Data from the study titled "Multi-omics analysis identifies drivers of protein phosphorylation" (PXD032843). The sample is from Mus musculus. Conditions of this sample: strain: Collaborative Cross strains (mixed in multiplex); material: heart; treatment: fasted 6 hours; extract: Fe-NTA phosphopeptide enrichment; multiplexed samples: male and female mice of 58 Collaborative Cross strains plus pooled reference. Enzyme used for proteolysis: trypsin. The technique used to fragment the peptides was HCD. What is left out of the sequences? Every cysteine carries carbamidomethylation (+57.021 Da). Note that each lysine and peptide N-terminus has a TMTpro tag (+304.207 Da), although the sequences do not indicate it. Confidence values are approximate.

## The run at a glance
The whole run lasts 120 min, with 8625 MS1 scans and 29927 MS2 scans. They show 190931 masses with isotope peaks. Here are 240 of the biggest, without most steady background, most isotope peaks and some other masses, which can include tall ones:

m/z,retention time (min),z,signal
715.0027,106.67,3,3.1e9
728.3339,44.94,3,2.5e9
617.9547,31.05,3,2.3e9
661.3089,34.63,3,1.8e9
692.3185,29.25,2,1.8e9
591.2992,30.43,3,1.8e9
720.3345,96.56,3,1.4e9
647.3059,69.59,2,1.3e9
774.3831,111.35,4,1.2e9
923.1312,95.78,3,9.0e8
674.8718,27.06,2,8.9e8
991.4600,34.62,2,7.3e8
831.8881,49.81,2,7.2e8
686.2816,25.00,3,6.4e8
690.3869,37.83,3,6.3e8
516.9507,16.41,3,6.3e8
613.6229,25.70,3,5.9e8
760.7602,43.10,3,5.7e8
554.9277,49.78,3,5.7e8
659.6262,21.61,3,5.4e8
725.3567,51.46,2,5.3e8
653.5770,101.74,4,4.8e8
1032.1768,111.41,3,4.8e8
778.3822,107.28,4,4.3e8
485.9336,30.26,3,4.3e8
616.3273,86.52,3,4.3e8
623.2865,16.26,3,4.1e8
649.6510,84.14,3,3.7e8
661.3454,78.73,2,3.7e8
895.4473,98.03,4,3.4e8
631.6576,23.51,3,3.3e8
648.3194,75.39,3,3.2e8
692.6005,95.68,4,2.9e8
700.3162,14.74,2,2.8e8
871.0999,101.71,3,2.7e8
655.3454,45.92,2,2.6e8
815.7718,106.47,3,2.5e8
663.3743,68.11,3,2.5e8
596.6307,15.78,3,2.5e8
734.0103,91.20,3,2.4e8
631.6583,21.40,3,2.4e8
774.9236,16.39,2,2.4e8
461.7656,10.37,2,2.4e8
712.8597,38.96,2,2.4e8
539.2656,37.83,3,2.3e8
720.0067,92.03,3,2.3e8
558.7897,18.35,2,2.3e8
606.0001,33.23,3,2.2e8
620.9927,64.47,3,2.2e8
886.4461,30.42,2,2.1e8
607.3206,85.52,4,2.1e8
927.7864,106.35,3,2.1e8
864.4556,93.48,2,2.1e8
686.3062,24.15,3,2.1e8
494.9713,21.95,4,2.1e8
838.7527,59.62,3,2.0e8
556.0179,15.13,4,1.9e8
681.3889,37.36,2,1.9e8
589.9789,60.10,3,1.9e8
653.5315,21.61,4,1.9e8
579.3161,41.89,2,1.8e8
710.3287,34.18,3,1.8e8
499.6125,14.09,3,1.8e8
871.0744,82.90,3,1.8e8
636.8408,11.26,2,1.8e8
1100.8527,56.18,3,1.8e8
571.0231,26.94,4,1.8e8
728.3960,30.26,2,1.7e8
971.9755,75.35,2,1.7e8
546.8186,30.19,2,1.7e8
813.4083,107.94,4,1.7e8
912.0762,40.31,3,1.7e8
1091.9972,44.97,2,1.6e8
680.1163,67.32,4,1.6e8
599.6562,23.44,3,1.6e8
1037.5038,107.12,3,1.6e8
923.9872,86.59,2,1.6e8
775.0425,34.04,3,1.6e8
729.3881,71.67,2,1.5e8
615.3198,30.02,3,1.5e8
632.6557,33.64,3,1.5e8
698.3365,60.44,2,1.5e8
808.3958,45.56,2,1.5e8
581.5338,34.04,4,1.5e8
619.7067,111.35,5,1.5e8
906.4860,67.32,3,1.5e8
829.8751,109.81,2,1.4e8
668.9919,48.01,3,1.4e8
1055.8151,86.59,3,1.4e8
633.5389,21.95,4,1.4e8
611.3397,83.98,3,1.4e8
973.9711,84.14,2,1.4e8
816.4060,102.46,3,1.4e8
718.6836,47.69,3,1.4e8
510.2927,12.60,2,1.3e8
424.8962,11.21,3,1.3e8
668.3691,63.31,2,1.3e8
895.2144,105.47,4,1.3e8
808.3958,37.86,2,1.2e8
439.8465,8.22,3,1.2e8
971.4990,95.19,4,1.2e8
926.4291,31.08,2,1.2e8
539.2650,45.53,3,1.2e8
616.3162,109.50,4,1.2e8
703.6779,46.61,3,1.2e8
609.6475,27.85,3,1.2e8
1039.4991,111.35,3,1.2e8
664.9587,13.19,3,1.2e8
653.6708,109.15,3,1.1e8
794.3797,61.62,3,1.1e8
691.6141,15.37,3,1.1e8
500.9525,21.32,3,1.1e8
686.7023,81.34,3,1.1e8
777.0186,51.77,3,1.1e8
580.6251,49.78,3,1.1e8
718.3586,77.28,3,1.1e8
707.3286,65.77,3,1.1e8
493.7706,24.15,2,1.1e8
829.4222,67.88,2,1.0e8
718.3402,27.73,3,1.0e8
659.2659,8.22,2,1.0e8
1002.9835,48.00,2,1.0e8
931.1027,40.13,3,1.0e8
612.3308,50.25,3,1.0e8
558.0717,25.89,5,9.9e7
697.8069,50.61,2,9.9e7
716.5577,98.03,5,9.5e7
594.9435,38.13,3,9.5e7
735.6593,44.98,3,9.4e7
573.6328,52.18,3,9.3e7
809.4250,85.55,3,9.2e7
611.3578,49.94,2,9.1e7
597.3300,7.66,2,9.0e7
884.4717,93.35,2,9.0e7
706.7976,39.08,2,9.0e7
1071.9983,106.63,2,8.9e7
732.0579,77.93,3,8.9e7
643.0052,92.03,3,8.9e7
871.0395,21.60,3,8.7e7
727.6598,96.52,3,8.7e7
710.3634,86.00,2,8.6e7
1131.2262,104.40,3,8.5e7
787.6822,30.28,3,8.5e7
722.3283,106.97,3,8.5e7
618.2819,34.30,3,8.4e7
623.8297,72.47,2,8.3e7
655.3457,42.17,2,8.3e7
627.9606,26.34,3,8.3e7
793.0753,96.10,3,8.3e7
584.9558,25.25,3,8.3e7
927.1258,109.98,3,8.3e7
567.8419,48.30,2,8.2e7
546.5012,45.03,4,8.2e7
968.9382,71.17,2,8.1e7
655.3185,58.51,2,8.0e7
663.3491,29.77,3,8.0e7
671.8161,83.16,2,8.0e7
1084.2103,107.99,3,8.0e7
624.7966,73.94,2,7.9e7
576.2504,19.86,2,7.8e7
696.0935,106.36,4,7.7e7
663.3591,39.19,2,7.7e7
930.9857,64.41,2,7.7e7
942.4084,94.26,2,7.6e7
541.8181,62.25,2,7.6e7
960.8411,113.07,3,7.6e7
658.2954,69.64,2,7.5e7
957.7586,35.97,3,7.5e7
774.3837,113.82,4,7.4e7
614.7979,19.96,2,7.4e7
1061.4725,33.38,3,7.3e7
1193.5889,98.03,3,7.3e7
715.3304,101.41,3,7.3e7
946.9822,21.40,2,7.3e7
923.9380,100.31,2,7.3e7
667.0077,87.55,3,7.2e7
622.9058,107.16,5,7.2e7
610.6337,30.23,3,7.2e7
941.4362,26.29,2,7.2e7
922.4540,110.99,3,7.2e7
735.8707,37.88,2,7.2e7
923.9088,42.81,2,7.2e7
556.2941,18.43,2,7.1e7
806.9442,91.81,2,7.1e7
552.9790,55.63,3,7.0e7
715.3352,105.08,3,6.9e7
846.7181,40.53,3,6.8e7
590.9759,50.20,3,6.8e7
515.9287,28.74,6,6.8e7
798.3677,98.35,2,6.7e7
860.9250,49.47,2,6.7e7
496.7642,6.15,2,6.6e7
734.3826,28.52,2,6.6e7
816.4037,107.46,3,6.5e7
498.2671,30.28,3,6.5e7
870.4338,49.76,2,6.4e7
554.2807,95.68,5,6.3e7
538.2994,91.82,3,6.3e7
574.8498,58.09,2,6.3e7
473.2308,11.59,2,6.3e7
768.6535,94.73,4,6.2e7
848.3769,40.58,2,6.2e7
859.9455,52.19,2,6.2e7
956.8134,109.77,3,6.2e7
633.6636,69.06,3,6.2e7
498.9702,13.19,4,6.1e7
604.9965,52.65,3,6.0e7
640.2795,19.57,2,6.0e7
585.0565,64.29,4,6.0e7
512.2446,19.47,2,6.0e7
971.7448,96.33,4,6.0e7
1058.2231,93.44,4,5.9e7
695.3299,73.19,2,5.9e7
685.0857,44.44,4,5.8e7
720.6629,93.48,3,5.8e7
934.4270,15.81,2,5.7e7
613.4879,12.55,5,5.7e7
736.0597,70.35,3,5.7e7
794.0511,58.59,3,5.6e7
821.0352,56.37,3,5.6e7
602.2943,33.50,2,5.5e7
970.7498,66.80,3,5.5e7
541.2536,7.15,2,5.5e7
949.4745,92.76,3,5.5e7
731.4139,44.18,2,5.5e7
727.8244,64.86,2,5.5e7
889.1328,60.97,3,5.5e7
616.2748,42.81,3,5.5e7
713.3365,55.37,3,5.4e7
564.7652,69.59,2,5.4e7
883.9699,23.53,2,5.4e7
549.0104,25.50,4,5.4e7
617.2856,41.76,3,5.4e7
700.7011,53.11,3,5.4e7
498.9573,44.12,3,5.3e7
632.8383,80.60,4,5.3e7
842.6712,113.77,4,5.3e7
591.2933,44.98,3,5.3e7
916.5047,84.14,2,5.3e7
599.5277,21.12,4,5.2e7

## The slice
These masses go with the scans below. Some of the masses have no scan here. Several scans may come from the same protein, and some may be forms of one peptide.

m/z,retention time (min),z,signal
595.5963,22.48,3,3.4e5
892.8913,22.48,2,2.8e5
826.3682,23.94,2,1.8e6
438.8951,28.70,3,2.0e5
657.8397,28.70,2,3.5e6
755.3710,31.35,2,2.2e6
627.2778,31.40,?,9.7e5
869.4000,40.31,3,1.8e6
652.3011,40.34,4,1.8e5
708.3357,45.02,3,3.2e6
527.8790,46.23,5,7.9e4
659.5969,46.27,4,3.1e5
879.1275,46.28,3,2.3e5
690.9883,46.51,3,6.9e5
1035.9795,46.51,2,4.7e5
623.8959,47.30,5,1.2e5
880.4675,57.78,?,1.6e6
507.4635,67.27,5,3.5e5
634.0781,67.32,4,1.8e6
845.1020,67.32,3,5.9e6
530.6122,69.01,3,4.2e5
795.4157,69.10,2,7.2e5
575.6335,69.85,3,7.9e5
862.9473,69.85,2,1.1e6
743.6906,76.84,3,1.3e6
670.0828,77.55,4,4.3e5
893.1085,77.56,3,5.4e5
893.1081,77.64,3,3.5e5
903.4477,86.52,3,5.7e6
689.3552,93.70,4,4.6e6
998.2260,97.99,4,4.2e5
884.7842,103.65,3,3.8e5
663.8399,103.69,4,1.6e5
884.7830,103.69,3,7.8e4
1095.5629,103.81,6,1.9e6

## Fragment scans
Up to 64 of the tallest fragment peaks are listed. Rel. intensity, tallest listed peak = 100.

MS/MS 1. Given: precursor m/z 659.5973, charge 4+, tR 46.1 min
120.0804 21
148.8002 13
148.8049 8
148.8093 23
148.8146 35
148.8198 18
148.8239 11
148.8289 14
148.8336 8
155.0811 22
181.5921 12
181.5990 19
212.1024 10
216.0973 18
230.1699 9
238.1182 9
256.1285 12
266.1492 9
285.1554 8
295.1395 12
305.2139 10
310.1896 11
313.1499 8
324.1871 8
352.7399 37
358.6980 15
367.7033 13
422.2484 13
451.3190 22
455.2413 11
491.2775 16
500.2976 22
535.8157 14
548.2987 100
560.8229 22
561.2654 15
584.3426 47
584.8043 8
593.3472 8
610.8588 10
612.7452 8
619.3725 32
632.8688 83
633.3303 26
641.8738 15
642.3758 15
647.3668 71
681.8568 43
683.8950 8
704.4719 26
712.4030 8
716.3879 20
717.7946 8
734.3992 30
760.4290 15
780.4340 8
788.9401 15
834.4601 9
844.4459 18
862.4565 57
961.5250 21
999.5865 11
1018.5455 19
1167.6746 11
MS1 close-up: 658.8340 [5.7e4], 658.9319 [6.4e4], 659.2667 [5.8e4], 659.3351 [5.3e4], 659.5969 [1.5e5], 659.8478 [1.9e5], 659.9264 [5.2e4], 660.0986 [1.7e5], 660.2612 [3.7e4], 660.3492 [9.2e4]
Interpreted peaks:
| m/z | ion |
|---|---|
| 451.32 | y1 +K |
| 704.47 | y3 +PR |
| 352.74 | y3^2 |
| 584.80 | y7^2 |
| 633.33 | y8^2 +P |
| 681.86 | y9^2 +P |
| 491.28 | b2 +GE |
| 548.30 | b3 +G |
| 647.37 | b4 +V |
| 734.40 | b5 +S |
| 862.46 | b6 +Q |
| 961.53 | b7 +V |
| 1018.55 | b8 +G |
| 999.59 | y6-H3PO4 |
| 500.30 | y6-H3PO4^2 |
| 535.82 | y7-H3PO4^2 |
| 1167.67 | y8-H3PO4 |
| 584.34 | y8-H3PO4^2 |
| 632.87 | y9-H3PO4^2 |
| 760.43 | y12-H3PO4^2 |
| 788.94 | y13-H3PO4^2 |
| 716.39 | b5-H2O |
| 844.45 | b6-H2O |
| 619.37 | a4 |
| 834.46 | a6 |
| 155.08 | int GP |
| 212.10 | int GPG |
| 216.10 | int SQ |
| 238.12 | int PGT-H2O |
| 256.13 | int PGT |
| 266.15 | int PPA |
| 285.16 | int QVG |
| 313.15 | int GPGT |
| 305.21 | cleaved tag |
Best candidate: GEGVSQVGPGTPPAPES(ph)PRK, 99%

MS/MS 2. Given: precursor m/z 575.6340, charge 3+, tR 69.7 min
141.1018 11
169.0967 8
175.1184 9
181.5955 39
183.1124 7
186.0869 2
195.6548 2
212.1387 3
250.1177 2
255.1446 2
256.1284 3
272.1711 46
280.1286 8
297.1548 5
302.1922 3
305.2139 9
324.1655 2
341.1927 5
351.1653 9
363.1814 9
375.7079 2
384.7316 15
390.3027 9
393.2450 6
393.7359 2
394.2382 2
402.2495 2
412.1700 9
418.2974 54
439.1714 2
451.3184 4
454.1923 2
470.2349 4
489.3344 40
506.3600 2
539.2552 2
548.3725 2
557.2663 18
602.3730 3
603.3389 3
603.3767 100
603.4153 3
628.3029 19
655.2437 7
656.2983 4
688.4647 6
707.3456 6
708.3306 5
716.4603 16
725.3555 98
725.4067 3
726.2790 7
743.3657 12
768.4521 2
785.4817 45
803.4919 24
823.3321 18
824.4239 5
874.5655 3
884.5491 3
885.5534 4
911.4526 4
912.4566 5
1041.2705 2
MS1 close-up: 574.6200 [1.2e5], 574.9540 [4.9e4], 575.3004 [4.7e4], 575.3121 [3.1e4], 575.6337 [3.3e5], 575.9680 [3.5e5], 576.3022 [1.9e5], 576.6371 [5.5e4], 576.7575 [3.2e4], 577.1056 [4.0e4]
Interpreted peaks:
| m/z | ion |
|---|---|
| 175.12 | y1 +R |
| 272.17 | y2 +P |
| 439.17 | y3 +S(ph) |
| 655.24 | y5 +SE |
| 726.28 | y6 +A |
| 823.33 | y7 +P |
| 412.17 | y7^2 |
| 418.30 | b1 +L |
| 489.33 | b2 +A |
| 603.38 | b3 +N |
| 716.46 | b4 +I |
| 803.49 | b5 +S |
| 255.14 | y2-NH3 |
| 341.19 | y3-H3PO4 |
| 470.23 | y4-H3PO4 |
| 557.27 | y5-H3PO4 |
| 628.30 | y6-H3PO4 |
| 725.36 | y7-H3PO4 |
| 363.18 | y7-H3PO4^2 |
| 824.42 | y8-H3PO4 |
| 911.45 | y9-H3PO4 |
| 785.48 | b5-H2O |
| 884.55 | b6-H2O |
| 390.30 | a1 |
| 688.46 | a4 |
| 141.10 | int PA-CO |
| 169.10 | int PA |
| 186.09 | int AN |
| 256.13 | int PAS |
| 305.21 | cleaved tag |
| 912.46 | y9-H3PO4 M+1 |
Best candidate: LANISVPASES(ph)PR, 99%

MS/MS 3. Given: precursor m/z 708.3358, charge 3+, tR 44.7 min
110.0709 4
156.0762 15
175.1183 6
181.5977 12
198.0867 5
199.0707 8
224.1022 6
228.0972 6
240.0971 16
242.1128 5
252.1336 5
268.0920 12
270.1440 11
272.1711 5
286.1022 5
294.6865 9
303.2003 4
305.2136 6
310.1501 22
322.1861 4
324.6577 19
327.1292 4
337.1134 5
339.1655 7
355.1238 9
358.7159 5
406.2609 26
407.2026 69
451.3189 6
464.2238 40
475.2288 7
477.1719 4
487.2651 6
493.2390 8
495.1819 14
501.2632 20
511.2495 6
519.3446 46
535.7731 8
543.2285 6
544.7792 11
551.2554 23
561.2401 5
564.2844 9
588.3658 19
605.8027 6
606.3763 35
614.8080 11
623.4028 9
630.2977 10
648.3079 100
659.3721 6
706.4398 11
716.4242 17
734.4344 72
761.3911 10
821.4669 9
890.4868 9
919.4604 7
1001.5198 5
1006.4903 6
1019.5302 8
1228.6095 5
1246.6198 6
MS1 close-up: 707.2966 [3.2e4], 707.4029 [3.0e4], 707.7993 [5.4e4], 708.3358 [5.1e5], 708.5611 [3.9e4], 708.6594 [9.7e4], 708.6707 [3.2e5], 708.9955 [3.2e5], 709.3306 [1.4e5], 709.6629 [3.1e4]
Interpreted peaks: -
Best candidate: unassigned

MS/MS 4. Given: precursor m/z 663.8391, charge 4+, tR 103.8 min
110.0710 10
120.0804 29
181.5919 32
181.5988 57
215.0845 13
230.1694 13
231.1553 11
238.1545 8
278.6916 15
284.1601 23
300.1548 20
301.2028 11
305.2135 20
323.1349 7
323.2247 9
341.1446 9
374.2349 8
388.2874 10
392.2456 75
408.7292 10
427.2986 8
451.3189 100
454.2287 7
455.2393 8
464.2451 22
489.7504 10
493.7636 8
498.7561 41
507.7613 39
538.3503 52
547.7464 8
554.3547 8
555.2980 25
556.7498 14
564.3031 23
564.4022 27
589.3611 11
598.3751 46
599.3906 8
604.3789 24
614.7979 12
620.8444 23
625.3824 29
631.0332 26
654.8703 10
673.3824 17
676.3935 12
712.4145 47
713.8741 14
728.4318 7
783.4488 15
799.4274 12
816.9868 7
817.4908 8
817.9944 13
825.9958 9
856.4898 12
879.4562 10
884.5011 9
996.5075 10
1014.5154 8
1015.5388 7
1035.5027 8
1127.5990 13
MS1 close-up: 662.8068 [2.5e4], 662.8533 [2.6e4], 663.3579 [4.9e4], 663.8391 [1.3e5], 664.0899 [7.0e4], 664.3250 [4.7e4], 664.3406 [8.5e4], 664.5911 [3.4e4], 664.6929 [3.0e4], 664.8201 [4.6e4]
Interpreted peaks:
| m/z | ion |
|---|---|
| 451.32 | y1 +K |
| 538.35 | y2 +S |
| 625.38 | y3 +S |
| 712.41 | y4 +S |
| 783.45 | y5 +A |
| 884.50 | y6 +T |
| 1015.54 | y7 +M |
| 392.25 | b1 +S |
| 673.38 | b4 +PPS |
| 799.43 | b6-H3PO4 |
| 1014.52 | b8-H3PO4 |
| 1127.60 | b9-H3PO4 |
| 300.15 | int LEG |
| 305.21 | cleaved tag |
Best candidate: SPPSGS(ph)QSLLEGIMTASSSK, 90%

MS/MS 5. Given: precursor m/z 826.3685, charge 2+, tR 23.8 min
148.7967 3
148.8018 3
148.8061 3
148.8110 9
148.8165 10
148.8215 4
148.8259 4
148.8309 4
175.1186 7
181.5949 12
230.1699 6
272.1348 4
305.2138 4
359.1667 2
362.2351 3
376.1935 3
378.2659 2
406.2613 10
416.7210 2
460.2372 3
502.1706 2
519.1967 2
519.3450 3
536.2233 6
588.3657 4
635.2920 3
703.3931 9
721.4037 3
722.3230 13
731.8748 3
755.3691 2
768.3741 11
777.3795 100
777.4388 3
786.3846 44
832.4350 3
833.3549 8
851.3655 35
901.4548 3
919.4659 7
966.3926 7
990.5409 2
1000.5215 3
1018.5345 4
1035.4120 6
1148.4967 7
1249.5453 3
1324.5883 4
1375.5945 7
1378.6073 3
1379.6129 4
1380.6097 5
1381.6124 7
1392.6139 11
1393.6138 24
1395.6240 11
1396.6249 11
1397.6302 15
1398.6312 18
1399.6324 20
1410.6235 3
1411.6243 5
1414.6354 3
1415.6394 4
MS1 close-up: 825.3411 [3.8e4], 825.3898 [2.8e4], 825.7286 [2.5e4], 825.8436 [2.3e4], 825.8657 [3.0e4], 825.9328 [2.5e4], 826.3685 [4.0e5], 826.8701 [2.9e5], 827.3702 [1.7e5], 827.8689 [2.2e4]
Interpreted peaks:
| m/z | ion |
|---|---|
| 175.12 | y1 +R |
| 376.19 | y3 +SN |
| 536.22 | y4 +C |
| 635.29 | y5 +V |
| 722.32 | y6 +S |
| 851.37 | y7 +E |
| 966.39 | y8 +D |
| 406.26 | b1 +T |
| 519.35 | b2 +L |
| 272.13 | y2-NH3 |
| 359.17 | y3-NH3 |
| 519.20 | y4-NH3 |
| 833.35 | y7-H2O |
| 1035.41 | y9-H3PO4 |
| 1148.50 | y10-H3PO4 |
| 588.37 | b3-H3PO4 |
| 703.39 | b4-H3PO4 |
| 832.44 | b5-H3PO4 |
| 919.47 | b6-H3PO4 |
| 1018.53 | b7-H3PO4 |
| 378.27 | a1 |
| 777.38 | precursor-H3PO4^2 |
| 305.21 | cleaved tag |
Best candidate: TLS(ph)DESVCSNR, 99%

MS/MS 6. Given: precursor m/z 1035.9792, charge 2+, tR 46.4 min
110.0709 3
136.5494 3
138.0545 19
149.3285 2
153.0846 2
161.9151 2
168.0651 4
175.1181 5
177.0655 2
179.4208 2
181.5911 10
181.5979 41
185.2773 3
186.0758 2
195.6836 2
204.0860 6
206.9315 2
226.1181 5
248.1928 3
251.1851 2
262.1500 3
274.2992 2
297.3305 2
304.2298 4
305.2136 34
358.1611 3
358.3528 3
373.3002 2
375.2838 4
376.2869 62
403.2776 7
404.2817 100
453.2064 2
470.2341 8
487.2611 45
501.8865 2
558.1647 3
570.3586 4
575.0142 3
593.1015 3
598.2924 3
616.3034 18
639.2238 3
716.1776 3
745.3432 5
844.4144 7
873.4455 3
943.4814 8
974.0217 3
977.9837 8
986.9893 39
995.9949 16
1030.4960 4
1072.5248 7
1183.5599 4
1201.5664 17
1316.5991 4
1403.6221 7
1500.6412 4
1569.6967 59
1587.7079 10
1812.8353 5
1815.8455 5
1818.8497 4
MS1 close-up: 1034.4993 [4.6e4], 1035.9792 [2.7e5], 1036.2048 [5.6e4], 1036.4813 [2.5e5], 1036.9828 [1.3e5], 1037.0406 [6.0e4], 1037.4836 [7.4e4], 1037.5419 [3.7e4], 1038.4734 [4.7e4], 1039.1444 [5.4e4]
Interpreted peaks:
| m/z | ion |
|---|---|
| 175.12 | y1 +R |
| 262.15 | y2 +S |
| 487.26 | y4 +PQ |
| 616.30 | y5 +E |
| 745.34 | y6 +E |
| 844.41 | y7 +V |
| 943.48 | y8 +V |
| 1072.52 | y9 +E |
| 1201.57 | y10 +E |
| 1316.60 | y11 +D |
| 1403.62 | y12 +S |
| 404.28 | b1 +V |
| 470.23 | y4-NH3 |
| 598.29 | y5-H2O |
| 1183.56 | y10-H2O |
| 1569.70 | y14-H3PO4 |
| 570.36 | b3-H3PO4 |
| 1030.50 | b7-H3PO4 |
| 376.29 | a1 |
| 986.99 | precursor-H3PO4^2 |
| 226.12 | int PQ |
| 358.16 | int EEV |
| 305.21 | cleaved tag |
Best candidate: VPS(ph)SDEEVVEEPQSR, 98%

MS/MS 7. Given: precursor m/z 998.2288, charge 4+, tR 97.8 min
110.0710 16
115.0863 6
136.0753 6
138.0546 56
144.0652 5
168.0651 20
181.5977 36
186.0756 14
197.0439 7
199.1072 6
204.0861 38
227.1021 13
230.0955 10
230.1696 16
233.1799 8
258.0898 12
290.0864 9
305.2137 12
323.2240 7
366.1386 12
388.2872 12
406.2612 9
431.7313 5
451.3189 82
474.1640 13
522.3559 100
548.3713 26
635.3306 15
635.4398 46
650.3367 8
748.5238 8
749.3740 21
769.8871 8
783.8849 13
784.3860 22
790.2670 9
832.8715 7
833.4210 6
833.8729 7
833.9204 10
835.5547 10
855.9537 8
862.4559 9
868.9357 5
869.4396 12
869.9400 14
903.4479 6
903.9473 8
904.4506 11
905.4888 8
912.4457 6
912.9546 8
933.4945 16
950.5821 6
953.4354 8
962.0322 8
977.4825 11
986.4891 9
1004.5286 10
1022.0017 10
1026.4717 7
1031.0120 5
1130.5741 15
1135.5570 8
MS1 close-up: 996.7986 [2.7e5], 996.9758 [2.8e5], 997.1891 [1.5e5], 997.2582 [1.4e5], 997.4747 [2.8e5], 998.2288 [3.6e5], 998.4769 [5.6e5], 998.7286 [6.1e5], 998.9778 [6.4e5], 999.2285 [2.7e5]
Interpreted peaks:
| m/z | ion |
|---|---|
| 451.32 | y1 +K |
| 522.36 | y2 +A |
| 635.44 | y3 +I |
| 748.52 | y4 +L |
| 835.55 | y5 +S |
| 950.58 | y6 +D |
| 406.26 | b1 +T |
| 635.33 | b3 +ND |
| 749.37 | b5 +GG |
| 862.46 | b6 +L |
| 933.49 | b7 +A |
| 1004.53 | b8 +A |
| 832.87 | b14^2 |
| 1130.57 | b10-H3PO4 |
| 783.88 | b14-H3PO4^2 |
| 833.42 | b15-H3PO4^2 |
| 868.94 | b16-H3PO4^2 |
| 912.45 | b17-H3PO4^2 |
| 1026.47 | b18-NH3^2 |
| 199.11 | int PE-CO |
| 227.10 | int PE |
| 230.10 | int PC-CO |
| 258.09 | int PC |
| 474.16 | int PCTD |
| 110.07 | immonium H |
| 305.21 | cleaved tag |
| 784.39 | b14-H3PO4^2 M+1 |
| 833.92 | b15-H3PO4^2 M+1 |
| 912.95 | b17-H3PO4^2 M+1 |
Best candidate: TNDGGLAAGS(ph)PAMHVASFAPEPCTDNSDSLIAK, 99%

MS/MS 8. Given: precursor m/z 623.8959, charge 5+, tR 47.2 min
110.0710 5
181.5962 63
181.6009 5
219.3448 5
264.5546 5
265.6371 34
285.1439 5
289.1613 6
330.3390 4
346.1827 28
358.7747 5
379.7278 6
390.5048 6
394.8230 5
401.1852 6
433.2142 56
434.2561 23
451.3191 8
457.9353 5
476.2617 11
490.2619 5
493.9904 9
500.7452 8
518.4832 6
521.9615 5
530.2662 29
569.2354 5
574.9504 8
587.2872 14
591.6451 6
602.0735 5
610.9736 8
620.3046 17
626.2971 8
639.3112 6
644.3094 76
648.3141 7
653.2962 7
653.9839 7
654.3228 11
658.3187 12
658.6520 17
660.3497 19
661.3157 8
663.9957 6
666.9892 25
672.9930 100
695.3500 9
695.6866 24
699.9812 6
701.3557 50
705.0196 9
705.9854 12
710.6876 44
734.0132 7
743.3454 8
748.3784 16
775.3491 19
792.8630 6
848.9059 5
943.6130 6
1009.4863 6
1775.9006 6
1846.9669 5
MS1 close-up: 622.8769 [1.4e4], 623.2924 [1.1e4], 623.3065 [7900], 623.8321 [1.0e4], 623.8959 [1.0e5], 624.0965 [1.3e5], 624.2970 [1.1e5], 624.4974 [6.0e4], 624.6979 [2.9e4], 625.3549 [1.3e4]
Interpreted peaks:
| m/z | ion |
|---|---|
| 289.16 | y3 +GGR |
| 346.18 | y4 +G |
| 433.21 | y5 +S |
| 530.27 | y6 +P |
| 265.64 | y6^2 |
| 587.29 | y7 +G |
| 644.31 | y8 +G |
| 775.35 | y9 +M |
| 434.26 | b1 +E |
| 660.35 | b3 +PE |
| 743.35 | b17^3 |
| 285.14 | y7-H2O^2 |
| 626.30 | y8-H2O |
| 490.26 | b6-H3PO4^2 |
| 748.38 | b11-H3PO4^2 |
| 110.07 | immonium H |
Best candidate: EPELS(ph)HSGSERPEHTGLLMGGPSGGGR, 85%

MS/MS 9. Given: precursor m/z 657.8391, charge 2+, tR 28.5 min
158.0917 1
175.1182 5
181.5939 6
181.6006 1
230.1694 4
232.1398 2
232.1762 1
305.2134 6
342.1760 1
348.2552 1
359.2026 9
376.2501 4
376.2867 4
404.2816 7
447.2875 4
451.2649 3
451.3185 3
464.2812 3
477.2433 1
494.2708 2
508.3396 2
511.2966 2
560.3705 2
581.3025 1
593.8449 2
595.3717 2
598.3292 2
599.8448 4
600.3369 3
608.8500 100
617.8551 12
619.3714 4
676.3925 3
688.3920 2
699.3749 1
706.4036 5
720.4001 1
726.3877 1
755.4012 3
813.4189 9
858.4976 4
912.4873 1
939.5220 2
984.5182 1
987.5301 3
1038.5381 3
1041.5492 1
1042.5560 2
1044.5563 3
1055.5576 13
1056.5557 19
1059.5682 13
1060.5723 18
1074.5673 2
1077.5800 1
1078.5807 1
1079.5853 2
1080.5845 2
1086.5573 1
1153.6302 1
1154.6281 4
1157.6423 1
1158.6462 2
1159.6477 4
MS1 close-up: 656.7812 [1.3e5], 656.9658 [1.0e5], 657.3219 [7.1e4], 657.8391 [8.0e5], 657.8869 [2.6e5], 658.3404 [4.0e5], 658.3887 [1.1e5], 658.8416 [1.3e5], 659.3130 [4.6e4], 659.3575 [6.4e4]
Interpreted peaks:
| m/z | ion |
|---|---|
| 175.12 | y1 +R |
| 359.20 | y3 +PS |
| 404.28 | b1 +V |
| 619.37 | b4 +SGA |
| 676.39 | b5 +G |
| 158.09 | y1-NH3 |
| 342.18 | y3-NH3 |
| 598.33 | y6-H3PO4 |
| 726.39 | y8-H3PO4 |
| 813.42 | y9-H3PO4 |
| 858.50 | b7-H3PO4 |
| 376.29 | a1 |
| 608.85 | precursor-H3PO4^2 |
| 305.21 | cleaved tag |
Best candidate: VSGAGLS(ph)PSR, 99%

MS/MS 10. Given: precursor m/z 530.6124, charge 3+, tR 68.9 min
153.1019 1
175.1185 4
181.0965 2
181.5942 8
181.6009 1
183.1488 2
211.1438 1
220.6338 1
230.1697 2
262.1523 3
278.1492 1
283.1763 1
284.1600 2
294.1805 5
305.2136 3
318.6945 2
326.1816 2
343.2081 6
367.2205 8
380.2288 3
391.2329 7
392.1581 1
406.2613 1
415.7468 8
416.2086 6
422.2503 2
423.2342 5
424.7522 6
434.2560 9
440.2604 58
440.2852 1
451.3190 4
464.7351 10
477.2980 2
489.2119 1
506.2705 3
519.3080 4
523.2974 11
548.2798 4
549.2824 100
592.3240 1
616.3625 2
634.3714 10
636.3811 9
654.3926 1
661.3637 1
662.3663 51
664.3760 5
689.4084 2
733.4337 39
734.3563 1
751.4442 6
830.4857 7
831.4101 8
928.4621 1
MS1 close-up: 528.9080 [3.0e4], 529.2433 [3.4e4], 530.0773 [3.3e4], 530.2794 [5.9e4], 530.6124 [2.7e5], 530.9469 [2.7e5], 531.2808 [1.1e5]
Interpreted peaks:
| m/z | ion |
|---|---|
| 175.12 | y1 +R |
| 343.21 | y3 +PA |
| 440.26 | y4 +P |
| 220.63 | y4^2 |
| 734.36 | y6 +LT(ph) |
| 831.41 | y7 +P |
| 416.21 | y7^2 |
| 928.46 | y8 +P |
| 464.74 | y8^2 |
| 434.26 | b1 +E |
| 549.28 | b2 +D |
| 662.37 | b3 +L |
| 326.18 | y3-NH3 |
| 422.25 | y4-H2O |
| 423.23 | y4-NH3 |
| 523.30 | y5-H3PO4 |
| 262.15 | y5-H3PO4^2 |
| 636.38 | y6-H3PO4 |
| 318.69 | y6-H3PO4^2 |
| 733.43 | y7-H3PO4 |
| 367.22 | y7-H3PO4^2 |
| 830.49 | y8-H3PO4 |
| 415.75 | y8-H3PO4^2 |
| 406.26 | a1 |
| 634.37 | a3 |
| 183.15 | int LP-CO |
| 211.14 | int LP |
| 392.16 | int PLT(ph) |
| 489.21 | int PPLT(ph) |
| 305.21 | cleaved tag |
Best candidate: EDLPPLT(ph)PPAR, 99%

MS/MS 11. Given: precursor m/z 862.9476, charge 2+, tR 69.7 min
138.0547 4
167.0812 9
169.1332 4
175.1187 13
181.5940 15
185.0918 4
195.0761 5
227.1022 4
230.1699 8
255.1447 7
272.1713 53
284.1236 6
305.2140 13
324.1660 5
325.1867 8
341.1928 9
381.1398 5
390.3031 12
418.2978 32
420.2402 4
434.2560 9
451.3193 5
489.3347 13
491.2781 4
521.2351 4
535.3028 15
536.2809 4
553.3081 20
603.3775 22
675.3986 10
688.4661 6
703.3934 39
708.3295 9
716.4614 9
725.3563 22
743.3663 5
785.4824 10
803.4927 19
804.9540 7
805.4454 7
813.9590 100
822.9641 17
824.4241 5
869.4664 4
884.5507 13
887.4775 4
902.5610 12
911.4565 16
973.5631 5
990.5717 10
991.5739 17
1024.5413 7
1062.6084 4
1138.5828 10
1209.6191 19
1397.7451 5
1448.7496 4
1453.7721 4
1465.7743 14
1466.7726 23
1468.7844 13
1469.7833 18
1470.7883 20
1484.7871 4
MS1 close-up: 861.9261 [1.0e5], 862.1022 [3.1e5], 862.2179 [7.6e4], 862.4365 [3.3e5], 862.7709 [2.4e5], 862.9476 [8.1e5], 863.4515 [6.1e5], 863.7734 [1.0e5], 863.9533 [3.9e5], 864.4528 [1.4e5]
Same neutral mass as scan 2, at another charge and at about the same time. The peaks in common include that scan's b1, b2, b3, b4, b5, y1 and y2.
Interpreted peaks:
| m/z | ion |
|---|---|
| 175.12 | y1 +R |
| 272.17 | y2 +P |
| 418.30 | b1 +L |
| 489.33 | b2 +A |
| 603.38 | b3 +N |
| 716.46 | b4 +I |
| 803.49 | b5 +S |
| 902.56 | b6 +V |
| 255.14 | y2-NH3 |
| 341.19 | y3-H3PO4 |
| 725.36 | y7-H3PO4 |
| 824.42 | y8-H3PO4 |
| 911.46 | y9-H3PO4 |
| 1024.54 | y10-H3PO4 |
| 1138.58 | y11-H3PO4 |
| 1209.62 | y12-H3PO4 |
| 785.48 | b5-H2O |
| 884.55 | b6-H2O |
| 390.30 | a1 |
| 688.47 | a4 |
| 813.96 | precursor-H3PO4^2 |
| 305.21 | cleaved tag |
Best candidate: LANISVPASES(ph)PR, 98%

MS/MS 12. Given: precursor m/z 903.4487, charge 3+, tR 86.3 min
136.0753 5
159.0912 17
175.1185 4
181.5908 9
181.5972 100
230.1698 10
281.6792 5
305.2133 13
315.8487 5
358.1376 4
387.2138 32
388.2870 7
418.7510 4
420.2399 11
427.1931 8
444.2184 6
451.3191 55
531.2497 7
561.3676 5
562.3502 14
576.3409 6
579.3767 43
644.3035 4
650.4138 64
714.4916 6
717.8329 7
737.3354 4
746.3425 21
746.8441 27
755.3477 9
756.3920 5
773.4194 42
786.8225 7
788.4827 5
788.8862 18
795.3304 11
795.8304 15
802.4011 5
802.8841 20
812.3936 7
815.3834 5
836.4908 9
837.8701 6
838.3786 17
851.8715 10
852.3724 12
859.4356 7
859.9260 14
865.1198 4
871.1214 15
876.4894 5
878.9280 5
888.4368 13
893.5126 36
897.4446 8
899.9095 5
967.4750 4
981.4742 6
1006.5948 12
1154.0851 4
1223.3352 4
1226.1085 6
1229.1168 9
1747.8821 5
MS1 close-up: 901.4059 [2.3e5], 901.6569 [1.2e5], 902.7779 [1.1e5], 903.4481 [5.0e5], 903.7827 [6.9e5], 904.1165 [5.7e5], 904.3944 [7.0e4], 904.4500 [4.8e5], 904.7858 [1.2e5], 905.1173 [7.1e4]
Interpreted peaks:
| m/z | ion |
|---|---|
| 451.32 | y1 +K |
| 579.38 | y2 +Q |
| 650.41 | y3 +A |
| 836.49 | y4 +W |
| 418.75 | y4^2 |
| 893.51 | y5 +G |
| 1006.59 | y6 +L |
| 420.24 | b1 +D |
| 576.34 | b2 +R |
| 795.33 | b11^2 |
| 851.87 | b12^2 +L |
| 561.37 | y2-H2O |
| 562.35 | y2-NH3 |
| 281.68 | y2-NH3^2 |
| 876.49 | y5-NH3 |
| 773.42 | b4-H3PO4 |
| 387.21 | b4-H3PO4^2 |
| 427.19 | b4-H2O^2 |
| 717.83 | b10-H3PO4^2 |
| 746.34 | b11-H3PO4^2 |
| 786.82 | b11-NH3^2 |
| 802.88 | b12-H3PO4^2 |
| 899.91 | b13-NH3^2 |
| 897.44 | precursor-H2O^3 |
| 159.09 | immonium W |
| 305.21 | cleaved tag |
| 746.84 | b11-H3PO4^2 M+1 |
| 795.83 | b11^2 M+1 |
| 852.37 | b12^2 M+1 |
Best candidate: DRQS(ph)PSTCSEGLLGWAQK, 98%

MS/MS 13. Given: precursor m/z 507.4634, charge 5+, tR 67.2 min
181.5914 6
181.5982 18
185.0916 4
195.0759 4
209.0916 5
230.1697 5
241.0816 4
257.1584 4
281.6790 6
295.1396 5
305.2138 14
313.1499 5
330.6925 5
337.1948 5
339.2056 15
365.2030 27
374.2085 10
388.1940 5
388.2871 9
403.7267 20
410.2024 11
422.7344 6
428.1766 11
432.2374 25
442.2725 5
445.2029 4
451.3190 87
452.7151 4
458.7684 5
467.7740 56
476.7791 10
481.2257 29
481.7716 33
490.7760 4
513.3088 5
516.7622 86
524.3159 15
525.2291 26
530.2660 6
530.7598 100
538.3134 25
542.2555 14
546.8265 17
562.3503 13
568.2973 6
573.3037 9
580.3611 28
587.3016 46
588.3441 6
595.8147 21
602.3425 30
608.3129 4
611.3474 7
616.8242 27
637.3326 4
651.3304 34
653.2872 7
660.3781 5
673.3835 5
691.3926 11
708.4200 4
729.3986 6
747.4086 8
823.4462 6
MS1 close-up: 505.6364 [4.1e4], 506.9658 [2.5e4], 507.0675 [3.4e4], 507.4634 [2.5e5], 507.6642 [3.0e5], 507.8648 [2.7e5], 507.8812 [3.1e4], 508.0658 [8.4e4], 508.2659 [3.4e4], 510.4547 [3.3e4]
Interpreted peaks:
| m/z | ion |
|---|---|
| 451.32 | y1 +K |
| 580.36 | y2 +E |
| 708.42 | y3 +Q |
| 823.45 | y4 +D |
| 568.30 | y7^2 +PSQ |
| 616.82 | y8^2 +P |
| 388.19 | b3^2 +RFS(ph) |
| 452.72 | b4^2 +E |
| 481.23 | b5^2 +G |
| 530.76 | b6^2 +V |
| 587.30 | b7^2 +L |
| 651.33 | b8^2 +Q |
| 562.35 | y2-H2O |
| 281.68 | y2-H2O^2 |
| 691.39 | y3-NH3 |
| 608.31 | y8-NH3^2 |
| 339.21 | b3-H3PO4^2 |
| 403.73 | b4-H3PO4^2 |
| 432.24 | b5-H3PO4^2 |
| 481.77 | b6-H3PO4^2 |
| 538.31 | b7-H3PO4^2 |
| 602.34 | b8-H3PO4^2 |
| 185.09 | int PS |
| 295.14 | int PSQ-H2O |
| 313.15 | int PSQ |
| 410.20 | int QPPS |
| 428.18 | int PSQD |
| 525.23 | int PPSQD |
| 653.29 | int PPSQDQ |
| 305.21 | cleaved tag |
Best candidate: RFS(ph)EGVLQPPSQDQEK, 99%

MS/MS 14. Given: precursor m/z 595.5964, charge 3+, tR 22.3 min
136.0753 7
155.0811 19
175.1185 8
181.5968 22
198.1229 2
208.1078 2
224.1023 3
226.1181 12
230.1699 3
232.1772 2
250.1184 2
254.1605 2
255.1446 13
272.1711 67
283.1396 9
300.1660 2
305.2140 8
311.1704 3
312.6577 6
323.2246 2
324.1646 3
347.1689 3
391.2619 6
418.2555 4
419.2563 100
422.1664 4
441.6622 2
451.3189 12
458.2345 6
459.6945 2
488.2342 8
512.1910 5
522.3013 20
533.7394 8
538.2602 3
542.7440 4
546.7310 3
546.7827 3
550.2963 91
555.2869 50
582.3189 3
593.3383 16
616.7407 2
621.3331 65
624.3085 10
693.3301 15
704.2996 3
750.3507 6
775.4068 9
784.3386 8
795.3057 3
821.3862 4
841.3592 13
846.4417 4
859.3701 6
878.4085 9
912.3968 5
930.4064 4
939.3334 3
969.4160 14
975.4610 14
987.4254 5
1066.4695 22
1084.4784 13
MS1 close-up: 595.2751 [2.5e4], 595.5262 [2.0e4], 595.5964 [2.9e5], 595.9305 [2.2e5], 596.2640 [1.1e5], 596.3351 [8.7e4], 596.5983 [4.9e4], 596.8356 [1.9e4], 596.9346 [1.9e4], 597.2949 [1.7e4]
Interpreted peaks:
| m/z | ion |
|---|---|
| 175.12 | y1 +R |
| 272.17 | y2 +P |
| 458.23 | y4 +GE |
| 555.29 | y5 +P |
| 441.66 | y7^2 +CS(ph) |
| 939.33 | y8 +G |
| 419.26 | b1 +N |
| 550.30 | b2 +M |
| 621.33 | b3 +A |
| 775.41 | b5 +PG |
| 846.44 | b6 +A |
| 254.16 | y2-H2O |
| 255.14 | y2-NH3 |
| 538.26 | y5-NH3 |
| 624.31 | y6-H3PO4 |
| 312.66 | y6-H3PO4^2 |
| 784.34 | y7-H3PO4 |
| 841.36 | y8-H3PO4 |
| 912.40 | y9-H3PO4 |
| 969.42 | y10-H3PO4 |
| 1066.47 | y11-H3PO4 |
| 533.74 | y11-H3PO4^2 |
| 391.26 | a1 |
| 522.30 | a2 |
| 593.34 | a3 |
| 155.08 | int PG |
| 226.12 | int APG |
| 283.14 | int PGAG |
| 305.21 | cleaved tag |
Best candidate: NMAPGAGCS(ph)PGEPR, 99%

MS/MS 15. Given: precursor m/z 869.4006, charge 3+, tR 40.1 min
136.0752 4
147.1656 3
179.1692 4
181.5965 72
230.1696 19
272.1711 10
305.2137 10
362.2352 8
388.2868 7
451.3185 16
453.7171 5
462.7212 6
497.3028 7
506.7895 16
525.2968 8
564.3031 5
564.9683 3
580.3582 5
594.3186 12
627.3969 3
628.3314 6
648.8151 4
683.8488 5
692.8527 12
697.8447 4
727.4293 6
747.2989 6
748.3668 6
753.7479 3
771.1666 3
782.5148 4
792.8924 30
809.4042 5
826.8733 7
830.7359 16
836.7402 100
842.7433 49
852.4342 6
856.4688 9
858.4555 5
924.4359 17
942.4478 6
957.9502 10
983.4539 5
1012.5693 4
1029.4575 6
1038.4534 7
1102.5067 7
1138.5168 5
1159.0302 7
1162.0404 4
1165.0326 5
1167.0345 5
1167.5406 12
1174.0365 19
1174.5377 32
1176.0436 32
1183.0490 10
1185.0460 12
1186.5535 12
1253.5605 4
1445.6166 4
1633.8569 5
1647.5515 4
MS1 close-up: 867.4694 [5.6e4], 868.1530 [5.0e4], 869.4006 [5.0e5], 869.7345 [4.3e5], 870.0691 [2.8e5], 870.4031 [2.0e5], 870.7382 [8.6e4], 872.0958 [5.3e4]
Interpreted peaks:
| m/z | ion |
|---|---|
| 451.32 | y1 +K |
| 580.36 | y2 +E |
| 727.43 | y3 +F |
| 856.47 | y4 +E |
| 1012.57 | y5 +R |
| 506.79 | y5^2 |
| 564.30 | y6^2 +D |
| 628.33 | y7^2 +Q |
| 692.85 | y8^2 +E |
| 792.89 | y10^2 +AE |
| 957.95 | y13^2 +SQD |
| 362.24 | b1 +G |
| 525.30 | b2 +Y |
| 683.85 | y8-H2O^2 |
| 748.37 | y9-H2O^2 |
| 594.32 | b3-H3PO4 |
| 809.40 | b5-H3PO4 |
| 924.44 | b6-H3PO4 |
| 1253.56 | b9-H3PO4 |
| 826.87 | b12-H3PO4^2 |
| 1029.46 | b15-H3PO4^2 |
| 497.30 | a2 |
| 836.74 | precursor-H3PO4^3 |
| 136.08 | immonium Y |
| 305.21 | cleaved tag |
Best candidate: GYS(ph)SQDAEEQDREFEK, 98%

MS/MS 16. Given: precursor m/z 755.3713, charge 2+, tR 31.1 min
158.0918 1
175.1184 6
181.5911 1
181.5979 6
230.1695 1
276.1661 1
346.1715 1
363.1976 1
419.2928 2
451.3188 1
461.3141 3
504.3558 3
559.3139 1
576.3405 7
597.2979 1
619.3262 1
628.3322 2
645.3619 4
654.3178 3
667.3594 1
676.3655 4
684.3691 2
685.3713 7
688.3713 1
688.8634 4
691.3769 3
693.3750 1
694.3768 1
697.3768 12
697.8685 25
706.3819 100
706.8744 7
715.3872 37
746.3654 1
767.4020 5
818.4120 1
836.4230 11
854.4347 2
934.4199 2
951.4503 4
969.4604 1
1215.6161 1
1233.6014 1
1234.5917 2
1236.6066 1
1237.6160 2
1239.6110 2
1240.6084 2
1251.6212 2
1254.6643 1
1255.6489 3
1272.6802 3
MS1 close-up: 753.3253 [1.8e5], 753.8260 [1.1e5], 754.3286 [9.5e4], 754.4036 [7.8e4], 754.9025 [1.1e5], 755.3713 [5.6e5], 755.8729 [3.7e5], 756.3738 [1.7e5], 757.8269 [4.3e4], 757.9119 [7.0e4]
Interpreted peaks:
| m/z | ion |
|---|---|
| 175.12 | y1 +R |
| 276.17 | y2 +T |
| 363.20 | y3 +S |
| 597.30 | y5 +SF |
| 654.32 | y6 +G |
| 767.40 | y7 +L |
| 461.31 | b1 +R |
| 576.34 | b2 +D |
| 158.09 | y1-NH3 |
| 346.17 | y3-NH3 |
| 836.42 | y8-H3PO4 |
| 951.45 | y9-H3PO4 |
| 559.31 | b2-NH3 |
| 645.36 | b3-H3PO4 |
| 619.33 | b9-H3PO4^2 |
| 706.38 | precursor-H3PO4^2 |
| 746.37 | precursor-H2O^2 |
Best candidate: RDS(ph)LGSFSTR, 99%

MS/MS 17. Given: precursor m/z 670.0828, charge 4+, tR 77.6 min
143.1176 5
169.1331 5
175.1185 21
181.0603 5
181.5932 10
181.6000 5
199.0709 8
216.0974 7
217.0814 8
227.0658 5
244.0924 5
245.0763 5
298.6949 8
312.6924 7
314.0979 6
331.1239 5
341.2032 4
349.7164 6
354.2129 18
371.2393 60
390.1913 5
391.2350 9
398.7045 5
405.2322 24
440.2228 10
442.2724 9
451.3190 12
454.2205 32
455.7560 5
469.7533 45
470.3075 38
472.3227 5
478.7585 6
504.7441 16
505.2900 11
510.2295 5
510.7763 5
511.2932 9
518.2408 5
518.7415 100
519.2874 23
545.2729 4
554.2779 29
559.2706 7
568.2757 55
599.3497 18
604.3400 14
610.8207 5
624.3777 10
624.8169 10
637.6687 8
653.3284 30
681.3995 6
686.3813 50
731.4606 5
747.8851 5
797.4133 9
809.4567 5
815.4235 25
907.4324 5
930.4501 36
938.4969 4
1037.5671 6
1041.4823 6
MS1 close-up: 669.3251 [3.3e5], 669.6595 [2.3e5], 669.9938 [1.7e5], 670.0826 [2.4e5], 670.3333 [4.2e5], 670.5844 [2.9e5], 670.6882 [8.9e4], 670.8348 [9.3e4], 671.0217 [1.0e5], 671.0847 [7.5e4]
Interpreted peaks:
| m/z | ion |
|---|---|
| 175.12 | y1 +R |
| 371.24 | y3 +PV |
| 470.31 | y4 +V |
| 599.35 | y5 +E |
| 686.38 | y6 +S |
| 815.42 | y7 +E |
| 930.45 | y8 +D |
| 442.27 | b1 +H |
| 390.19 | b4^2 +S(ph)LG |
| 907.43 | b5 +Q |
| 454.22 | b5^2 |
| 518.74 | b6^2 +E |
| 568.28 | b7^2 +V |
| 624.82 | b8^2 +I |
| 653.33 | b9^2 +G |
| 354.21 | y3-NH3 |
| 797.41 | y7-H2O |
| 1041.48 | y9-NH3 |
| 511.29 | b2-H3PO4 |
| 624.38 | b3-H3PO4 |
| 312.69 | b3-H3PO4^2 |
| 681.40 | b4-H3PO4 |
| 341.20 | b4-H3PO4^2 |
| 809.46 | b5-H3PO4 |
| 405.23 | b5-H3PO4^2 |
| 938.50 | b6-H3PO4 |
| 469.75 | b6-H3PO4^2 |
| 510.23 | b6-NH3^2 |
| 1037.57 | b7-H3PO4 |
| 519.29 | b7-H3PO4^2 |
| 559.27 | b7-H2O^2 |
| 604.34 | b9-H3PO4^2 |
| 199.07 | int ES-H2O |
| 216.10 | int SQ |
| 217.08 | int ES |
| 227.07 | int DE-H2O |
| 244.09 | int QD |
| 245.08 | int DE |
| 331.12 | int SQD |
Best candidate: HS(ph)LGQEVIGIGGSQDESEVPVR, 99%

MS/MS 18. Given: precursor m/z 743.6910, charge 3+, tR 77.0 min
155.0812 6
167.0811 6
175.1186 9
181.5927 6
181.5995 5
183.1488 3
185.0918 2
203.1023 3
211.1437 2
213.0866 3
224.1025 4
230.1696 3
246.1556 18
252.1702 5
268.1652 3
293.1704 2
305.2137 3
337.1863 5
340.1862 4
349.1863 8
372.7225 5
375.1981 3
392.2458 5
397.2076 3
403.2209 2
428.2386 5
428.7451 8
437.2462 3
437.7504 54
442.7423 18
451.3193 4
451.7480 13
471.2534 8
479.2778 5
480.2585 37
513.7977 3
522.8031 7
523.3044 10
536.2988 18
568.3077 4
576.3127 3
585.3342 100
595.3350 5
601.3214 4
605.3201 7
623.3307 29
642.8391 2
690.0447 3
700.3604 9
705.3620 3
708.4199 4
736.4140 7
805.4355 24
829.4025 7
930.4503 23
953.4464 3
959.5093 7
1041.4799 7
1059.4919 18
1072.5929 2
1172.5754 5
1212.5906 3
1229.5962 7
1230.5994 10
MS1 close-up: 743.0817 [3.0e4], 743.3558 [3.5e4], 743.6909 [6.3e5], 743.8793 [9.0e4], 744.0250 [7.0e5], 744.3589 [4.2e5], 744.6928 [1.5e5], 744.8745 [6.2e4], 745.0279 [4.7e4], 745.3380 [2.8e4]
Interpreted peaks:
| m/z | ion |
|---|---|
| 175.12 | y1 +R |
| 246.16 | y2 +A |
| 375.20 | y3 +E |
| 585.33 | y5 +PL |
| 293.17 | y5^2 |
| 700.36 | y6 +D |
| 829.40 | y7 +E |
| 930.45 | y8 +T |
| 1059.49 | y9 +E |
| 1172.58 | y10 +L |
| 1229.60 | y11 +G |
| 392.25 | b1 +S |
| 479.28 | b2 +S |
| 536.30 | b3 +G |
| 623.33 | b4 +S |
| 736.41 | b5 +L |
| 471.25 | y4-NH3 |
| 568.31 | y5-NH3 |
| 1041.48 | y9-H2O |
| 605.32 | b4-H2O |
| 805.44 | b6-H3PO4 |
| 959.51 | b8-H3PO4 |
| 1072.59 | b9-H3PO4 |
| 595.34 | a4 |
| 708.42 | a5 |
| 155.08 | int PG |
| 183.15 | int PL-CO |
| 185.09 | int DP-CO |
| 211.14 | int PL |
| 213.09 | int DP |
| 268.17 | int PGL |
| 340.19 | int PLE |
| 397.21 | int PGLE |
| 305.21 | cleaved tag |
| 1230.60 | y11 M+1 |
Best candidate: SSGSLS(ph)PGLETEDPLEAR, 99%

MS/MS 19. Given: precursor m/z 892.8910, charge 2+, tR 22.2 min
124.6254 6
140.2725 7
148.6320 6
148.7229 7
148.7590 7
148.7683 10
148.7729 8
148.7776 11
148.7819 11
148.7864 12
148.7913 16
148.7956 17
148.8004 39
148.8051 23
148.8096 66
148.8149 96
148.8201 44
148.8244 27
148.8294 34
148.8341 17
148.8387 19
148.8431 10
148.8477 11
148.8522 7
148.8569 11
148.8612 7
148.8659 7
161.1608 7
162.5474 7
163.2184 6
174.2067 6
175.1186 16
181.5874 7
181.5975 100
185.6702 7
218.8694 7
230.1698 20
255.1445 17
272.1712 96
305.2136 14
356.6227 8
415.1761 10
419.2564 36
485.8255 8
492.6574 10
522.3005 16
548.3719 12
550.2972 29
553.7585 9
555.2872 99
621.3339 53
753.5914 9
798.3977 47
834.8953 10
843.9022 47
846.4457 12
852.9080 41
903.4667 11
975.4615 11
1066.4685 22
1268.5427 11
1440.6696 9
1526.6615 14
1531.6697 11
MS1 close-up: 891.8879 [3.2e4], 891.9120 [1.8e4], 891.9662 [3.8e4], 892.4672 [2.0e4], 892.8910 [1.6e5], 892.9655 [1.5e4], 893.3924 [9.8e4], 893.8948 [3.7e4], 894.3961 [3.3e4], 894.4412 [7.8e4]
Same neutral mass as scan 14, at another charge and at about the same time. The peaks in common include that scan's b1, b2, b3, b6, y1, y2 and y5.
Interpreted peaks:
| m/z | ion |
|---|---|
| 175.12 | y1 +R |
| 272.17 | y2 +P |
| 555.29 | y5 +PGE |
| 419.26 | b1 +N |
| 550.30 | b2 +M |
| 621.33 | b3 +A |
| 846.45 | b6 +PGA |
| 903.47 | b7 +G |
| 255.14 | y2-NH3 |
| 1066.47 | y11-H3PO4 |
| 1268.54 | y13-H3PO4 |
| 522.30 | a2 |
| 843.90 | precursor-H3PO4^2 |
| 305.21 | cleaved tag |
Best candidate: NMAPGAGCS(ph)PGEPR, 99%

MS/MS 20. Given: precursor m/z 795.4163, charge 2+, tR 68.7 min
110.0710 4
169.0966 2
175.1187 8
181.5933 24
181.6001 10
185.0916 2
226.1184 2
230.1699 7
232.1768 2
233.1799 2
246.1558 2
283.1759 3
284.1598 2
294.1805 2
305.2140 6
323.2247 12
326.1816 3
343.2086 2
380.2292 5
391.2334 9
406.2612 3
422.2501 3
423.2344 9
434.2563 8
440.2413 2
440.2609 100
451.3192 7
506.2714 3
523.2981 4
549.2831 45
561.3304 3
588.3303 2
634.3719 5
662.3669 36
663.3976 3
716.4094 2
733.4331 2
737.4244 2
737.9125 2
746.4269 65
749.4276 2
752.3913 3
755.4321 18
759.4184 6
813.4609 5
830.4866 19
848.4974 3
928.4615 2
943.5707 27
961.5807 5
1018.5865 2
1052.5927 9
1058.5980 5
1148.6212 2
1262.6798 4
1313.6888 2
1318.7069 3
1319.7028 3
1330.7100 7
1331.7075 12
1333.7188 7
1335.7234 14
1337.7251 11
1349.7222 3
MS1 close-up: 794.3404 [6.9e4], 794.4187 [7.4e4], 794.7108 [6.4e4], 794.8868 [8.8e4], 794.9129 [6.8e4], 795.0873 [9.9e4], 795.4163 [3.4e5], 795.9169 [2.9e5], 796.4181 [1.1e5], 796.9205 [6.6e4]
Same neutral mass as scan 10, in a different charge state and at about the same time. Shared peaks include that scan's b1, b2, b3, y1, y3, y4 and y8.
Interpreted peaks:
| m/z | ion |
|---|---|
| 175.12 | y1 +R |
| 246.16 | y2 +A |
| 343.21 | y3 +P |
| 440.26 | y4 +P |
| 928.46 | y8 |
| 434.26 | b1 +E |
| 549.28 | b2 +D |
| 662.37 | b3 +L |
| 759.42 | b4 +P |
| 326.18 | y3-NH3 |
| 422.25 | y4-H2O |
| 423.23 | y4-NH3 |
| 523.30 | y5-H3PO4 |
| 733.43 | y7-H3PO4 |
| 830.49 | y8-H3PO4 |
| 943.57 | y9-H3PO4 |
| 1058.60 | y10-H3PO4 |
| 1052.59 | b7-H3PO4 |
| 406.26 | a1 |
| 634.37 | a3 |
| 746.43 | precursor-H3PO4^2 |
| 169.10 | int PA |
| 305.21 | cleaved tag |
Best candidate: EDLPPLT(ph)PPAR, 99%

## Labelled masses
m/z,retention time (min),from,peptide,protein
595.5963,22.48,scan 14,NMAPGAGCS(ph)PGEPR,Tnks1bp1
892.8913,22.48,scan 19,NMAPGAGCS(ph)PGEPR,Tnks1bp1
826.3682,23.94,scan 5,TLS(ph)DESVCSNR,Sipa1l2
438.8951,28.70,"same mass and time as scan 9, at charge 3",VSGAGLS(ph)PSR,Tnks1bp1
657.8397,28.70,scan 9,VSGAGLS(ph)PSR,Tnks1bp1
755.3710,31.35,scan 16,RDS(ph)LGSFSTR,Tnks1bp1
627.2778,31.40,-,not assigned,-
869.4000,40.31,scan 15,GYS(ph)SQDAEEQDREFEK,Tnks1bp1
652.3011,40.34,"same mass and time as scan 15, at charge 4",GYS(ph)SQDAEEQDREFEK,Tnks1bp1
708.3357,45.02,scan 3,not assigned,-
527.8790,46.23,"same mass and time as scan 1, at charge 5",GEGVSQVGPGTPPAPES(ph)PRK,Tnks1bp1
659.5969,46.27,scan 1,GEGVSQVGPGTPPAPES(ph)PRK,Tnks1bp1
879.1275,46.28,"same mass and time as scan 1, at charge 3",GEGVSQVGPGTPPAPES(ph)PRK,Tnks1bp1
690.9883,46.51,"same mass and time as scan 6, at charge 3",VPS(ph)SDEEVVEEPQSR,Tnks1bp1
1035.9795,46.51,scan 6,VPS(ph)SDEEVVEEPQSR,Tnks1bp1
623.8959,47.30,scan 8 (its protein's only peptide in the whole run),EPELS(ph)HSGSERPEHTGLLMGGPSGGGR,Bcam (rests on one peptide)
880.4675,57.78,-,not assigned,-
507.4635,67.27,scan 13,RFS(ph)EGVLQPPSQDQEK,Tnks1bp1
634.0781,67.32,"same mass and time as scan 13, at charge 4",RFS(ph)EGVLQPPSQDQEK,Tnks1bp1
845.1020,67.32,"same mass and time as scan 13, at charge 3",RFS(ph)EGVLQPPSQDQEK,Tnks1bp1
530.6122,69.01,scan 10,EDLPPLT(ph)PPAR,Tnks1bp1
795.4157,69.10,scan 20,EDLPPLT(ph)PPAR,Tnks1bp1
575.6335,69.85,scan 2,LANISVPASES(ph)PR,Tnks1bp1
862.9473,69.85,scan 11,LANISVPASES(ph)PR,Tnks1bp1
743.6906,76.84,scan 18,SSGSLS(ph)PGLETEDPLEAR,Tnks1bp1
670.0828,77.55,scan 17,HS(ph)LGQEVIGIGGSQDESEVPVR,Tnks1bp1
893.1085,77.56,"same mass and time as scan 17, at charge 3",HS(ph)LGQEVIGIGGSQDESEVPVR,Tnks1bp1
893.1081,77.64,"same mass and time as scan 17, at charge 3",HS(ph)LGQEVIGIGGSQDESEVPVR,Tnks1bp1
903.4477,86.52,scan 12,DRQS(ph)PSTCSEGLLGWAQK,Tnks1bp1
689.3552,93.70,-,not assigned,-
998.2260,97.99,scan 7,TNDGGLAAGS(ph)PAMHVASFAPEPCTDNSDSLIAK,Akap8
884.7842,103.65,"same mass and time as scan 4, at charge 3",SPPSGS(ph)QSLLEGIMTASSSK,Tnks1bp1
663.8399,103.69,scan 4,SPPSGS(ph)QSLLEGIMTASSSK,Tnks1bp1
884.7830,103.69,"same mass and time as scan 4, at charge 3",SPPSGS(ph)QSLLEGIMTASSSK,Tnks1bp1
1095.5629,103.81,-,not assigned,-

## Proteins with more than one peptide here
- Scans 1, 2, 4, 6, 9, 10, 11, 12, 13, 14, 15, 16, 17, 18, 19 and 20: 13 peptides of 182 kDa tankyrase-1-binding protein (Tnks1bp1, P58871). These scans cover residues 125-135, 290-302, 427-442, 523-542, 710-727, 795-816, 864-873, 909-924, 1125-1134, 1282-1295, 1370-1387, 1437-1456 and 1609-1623 of its 1720 residues.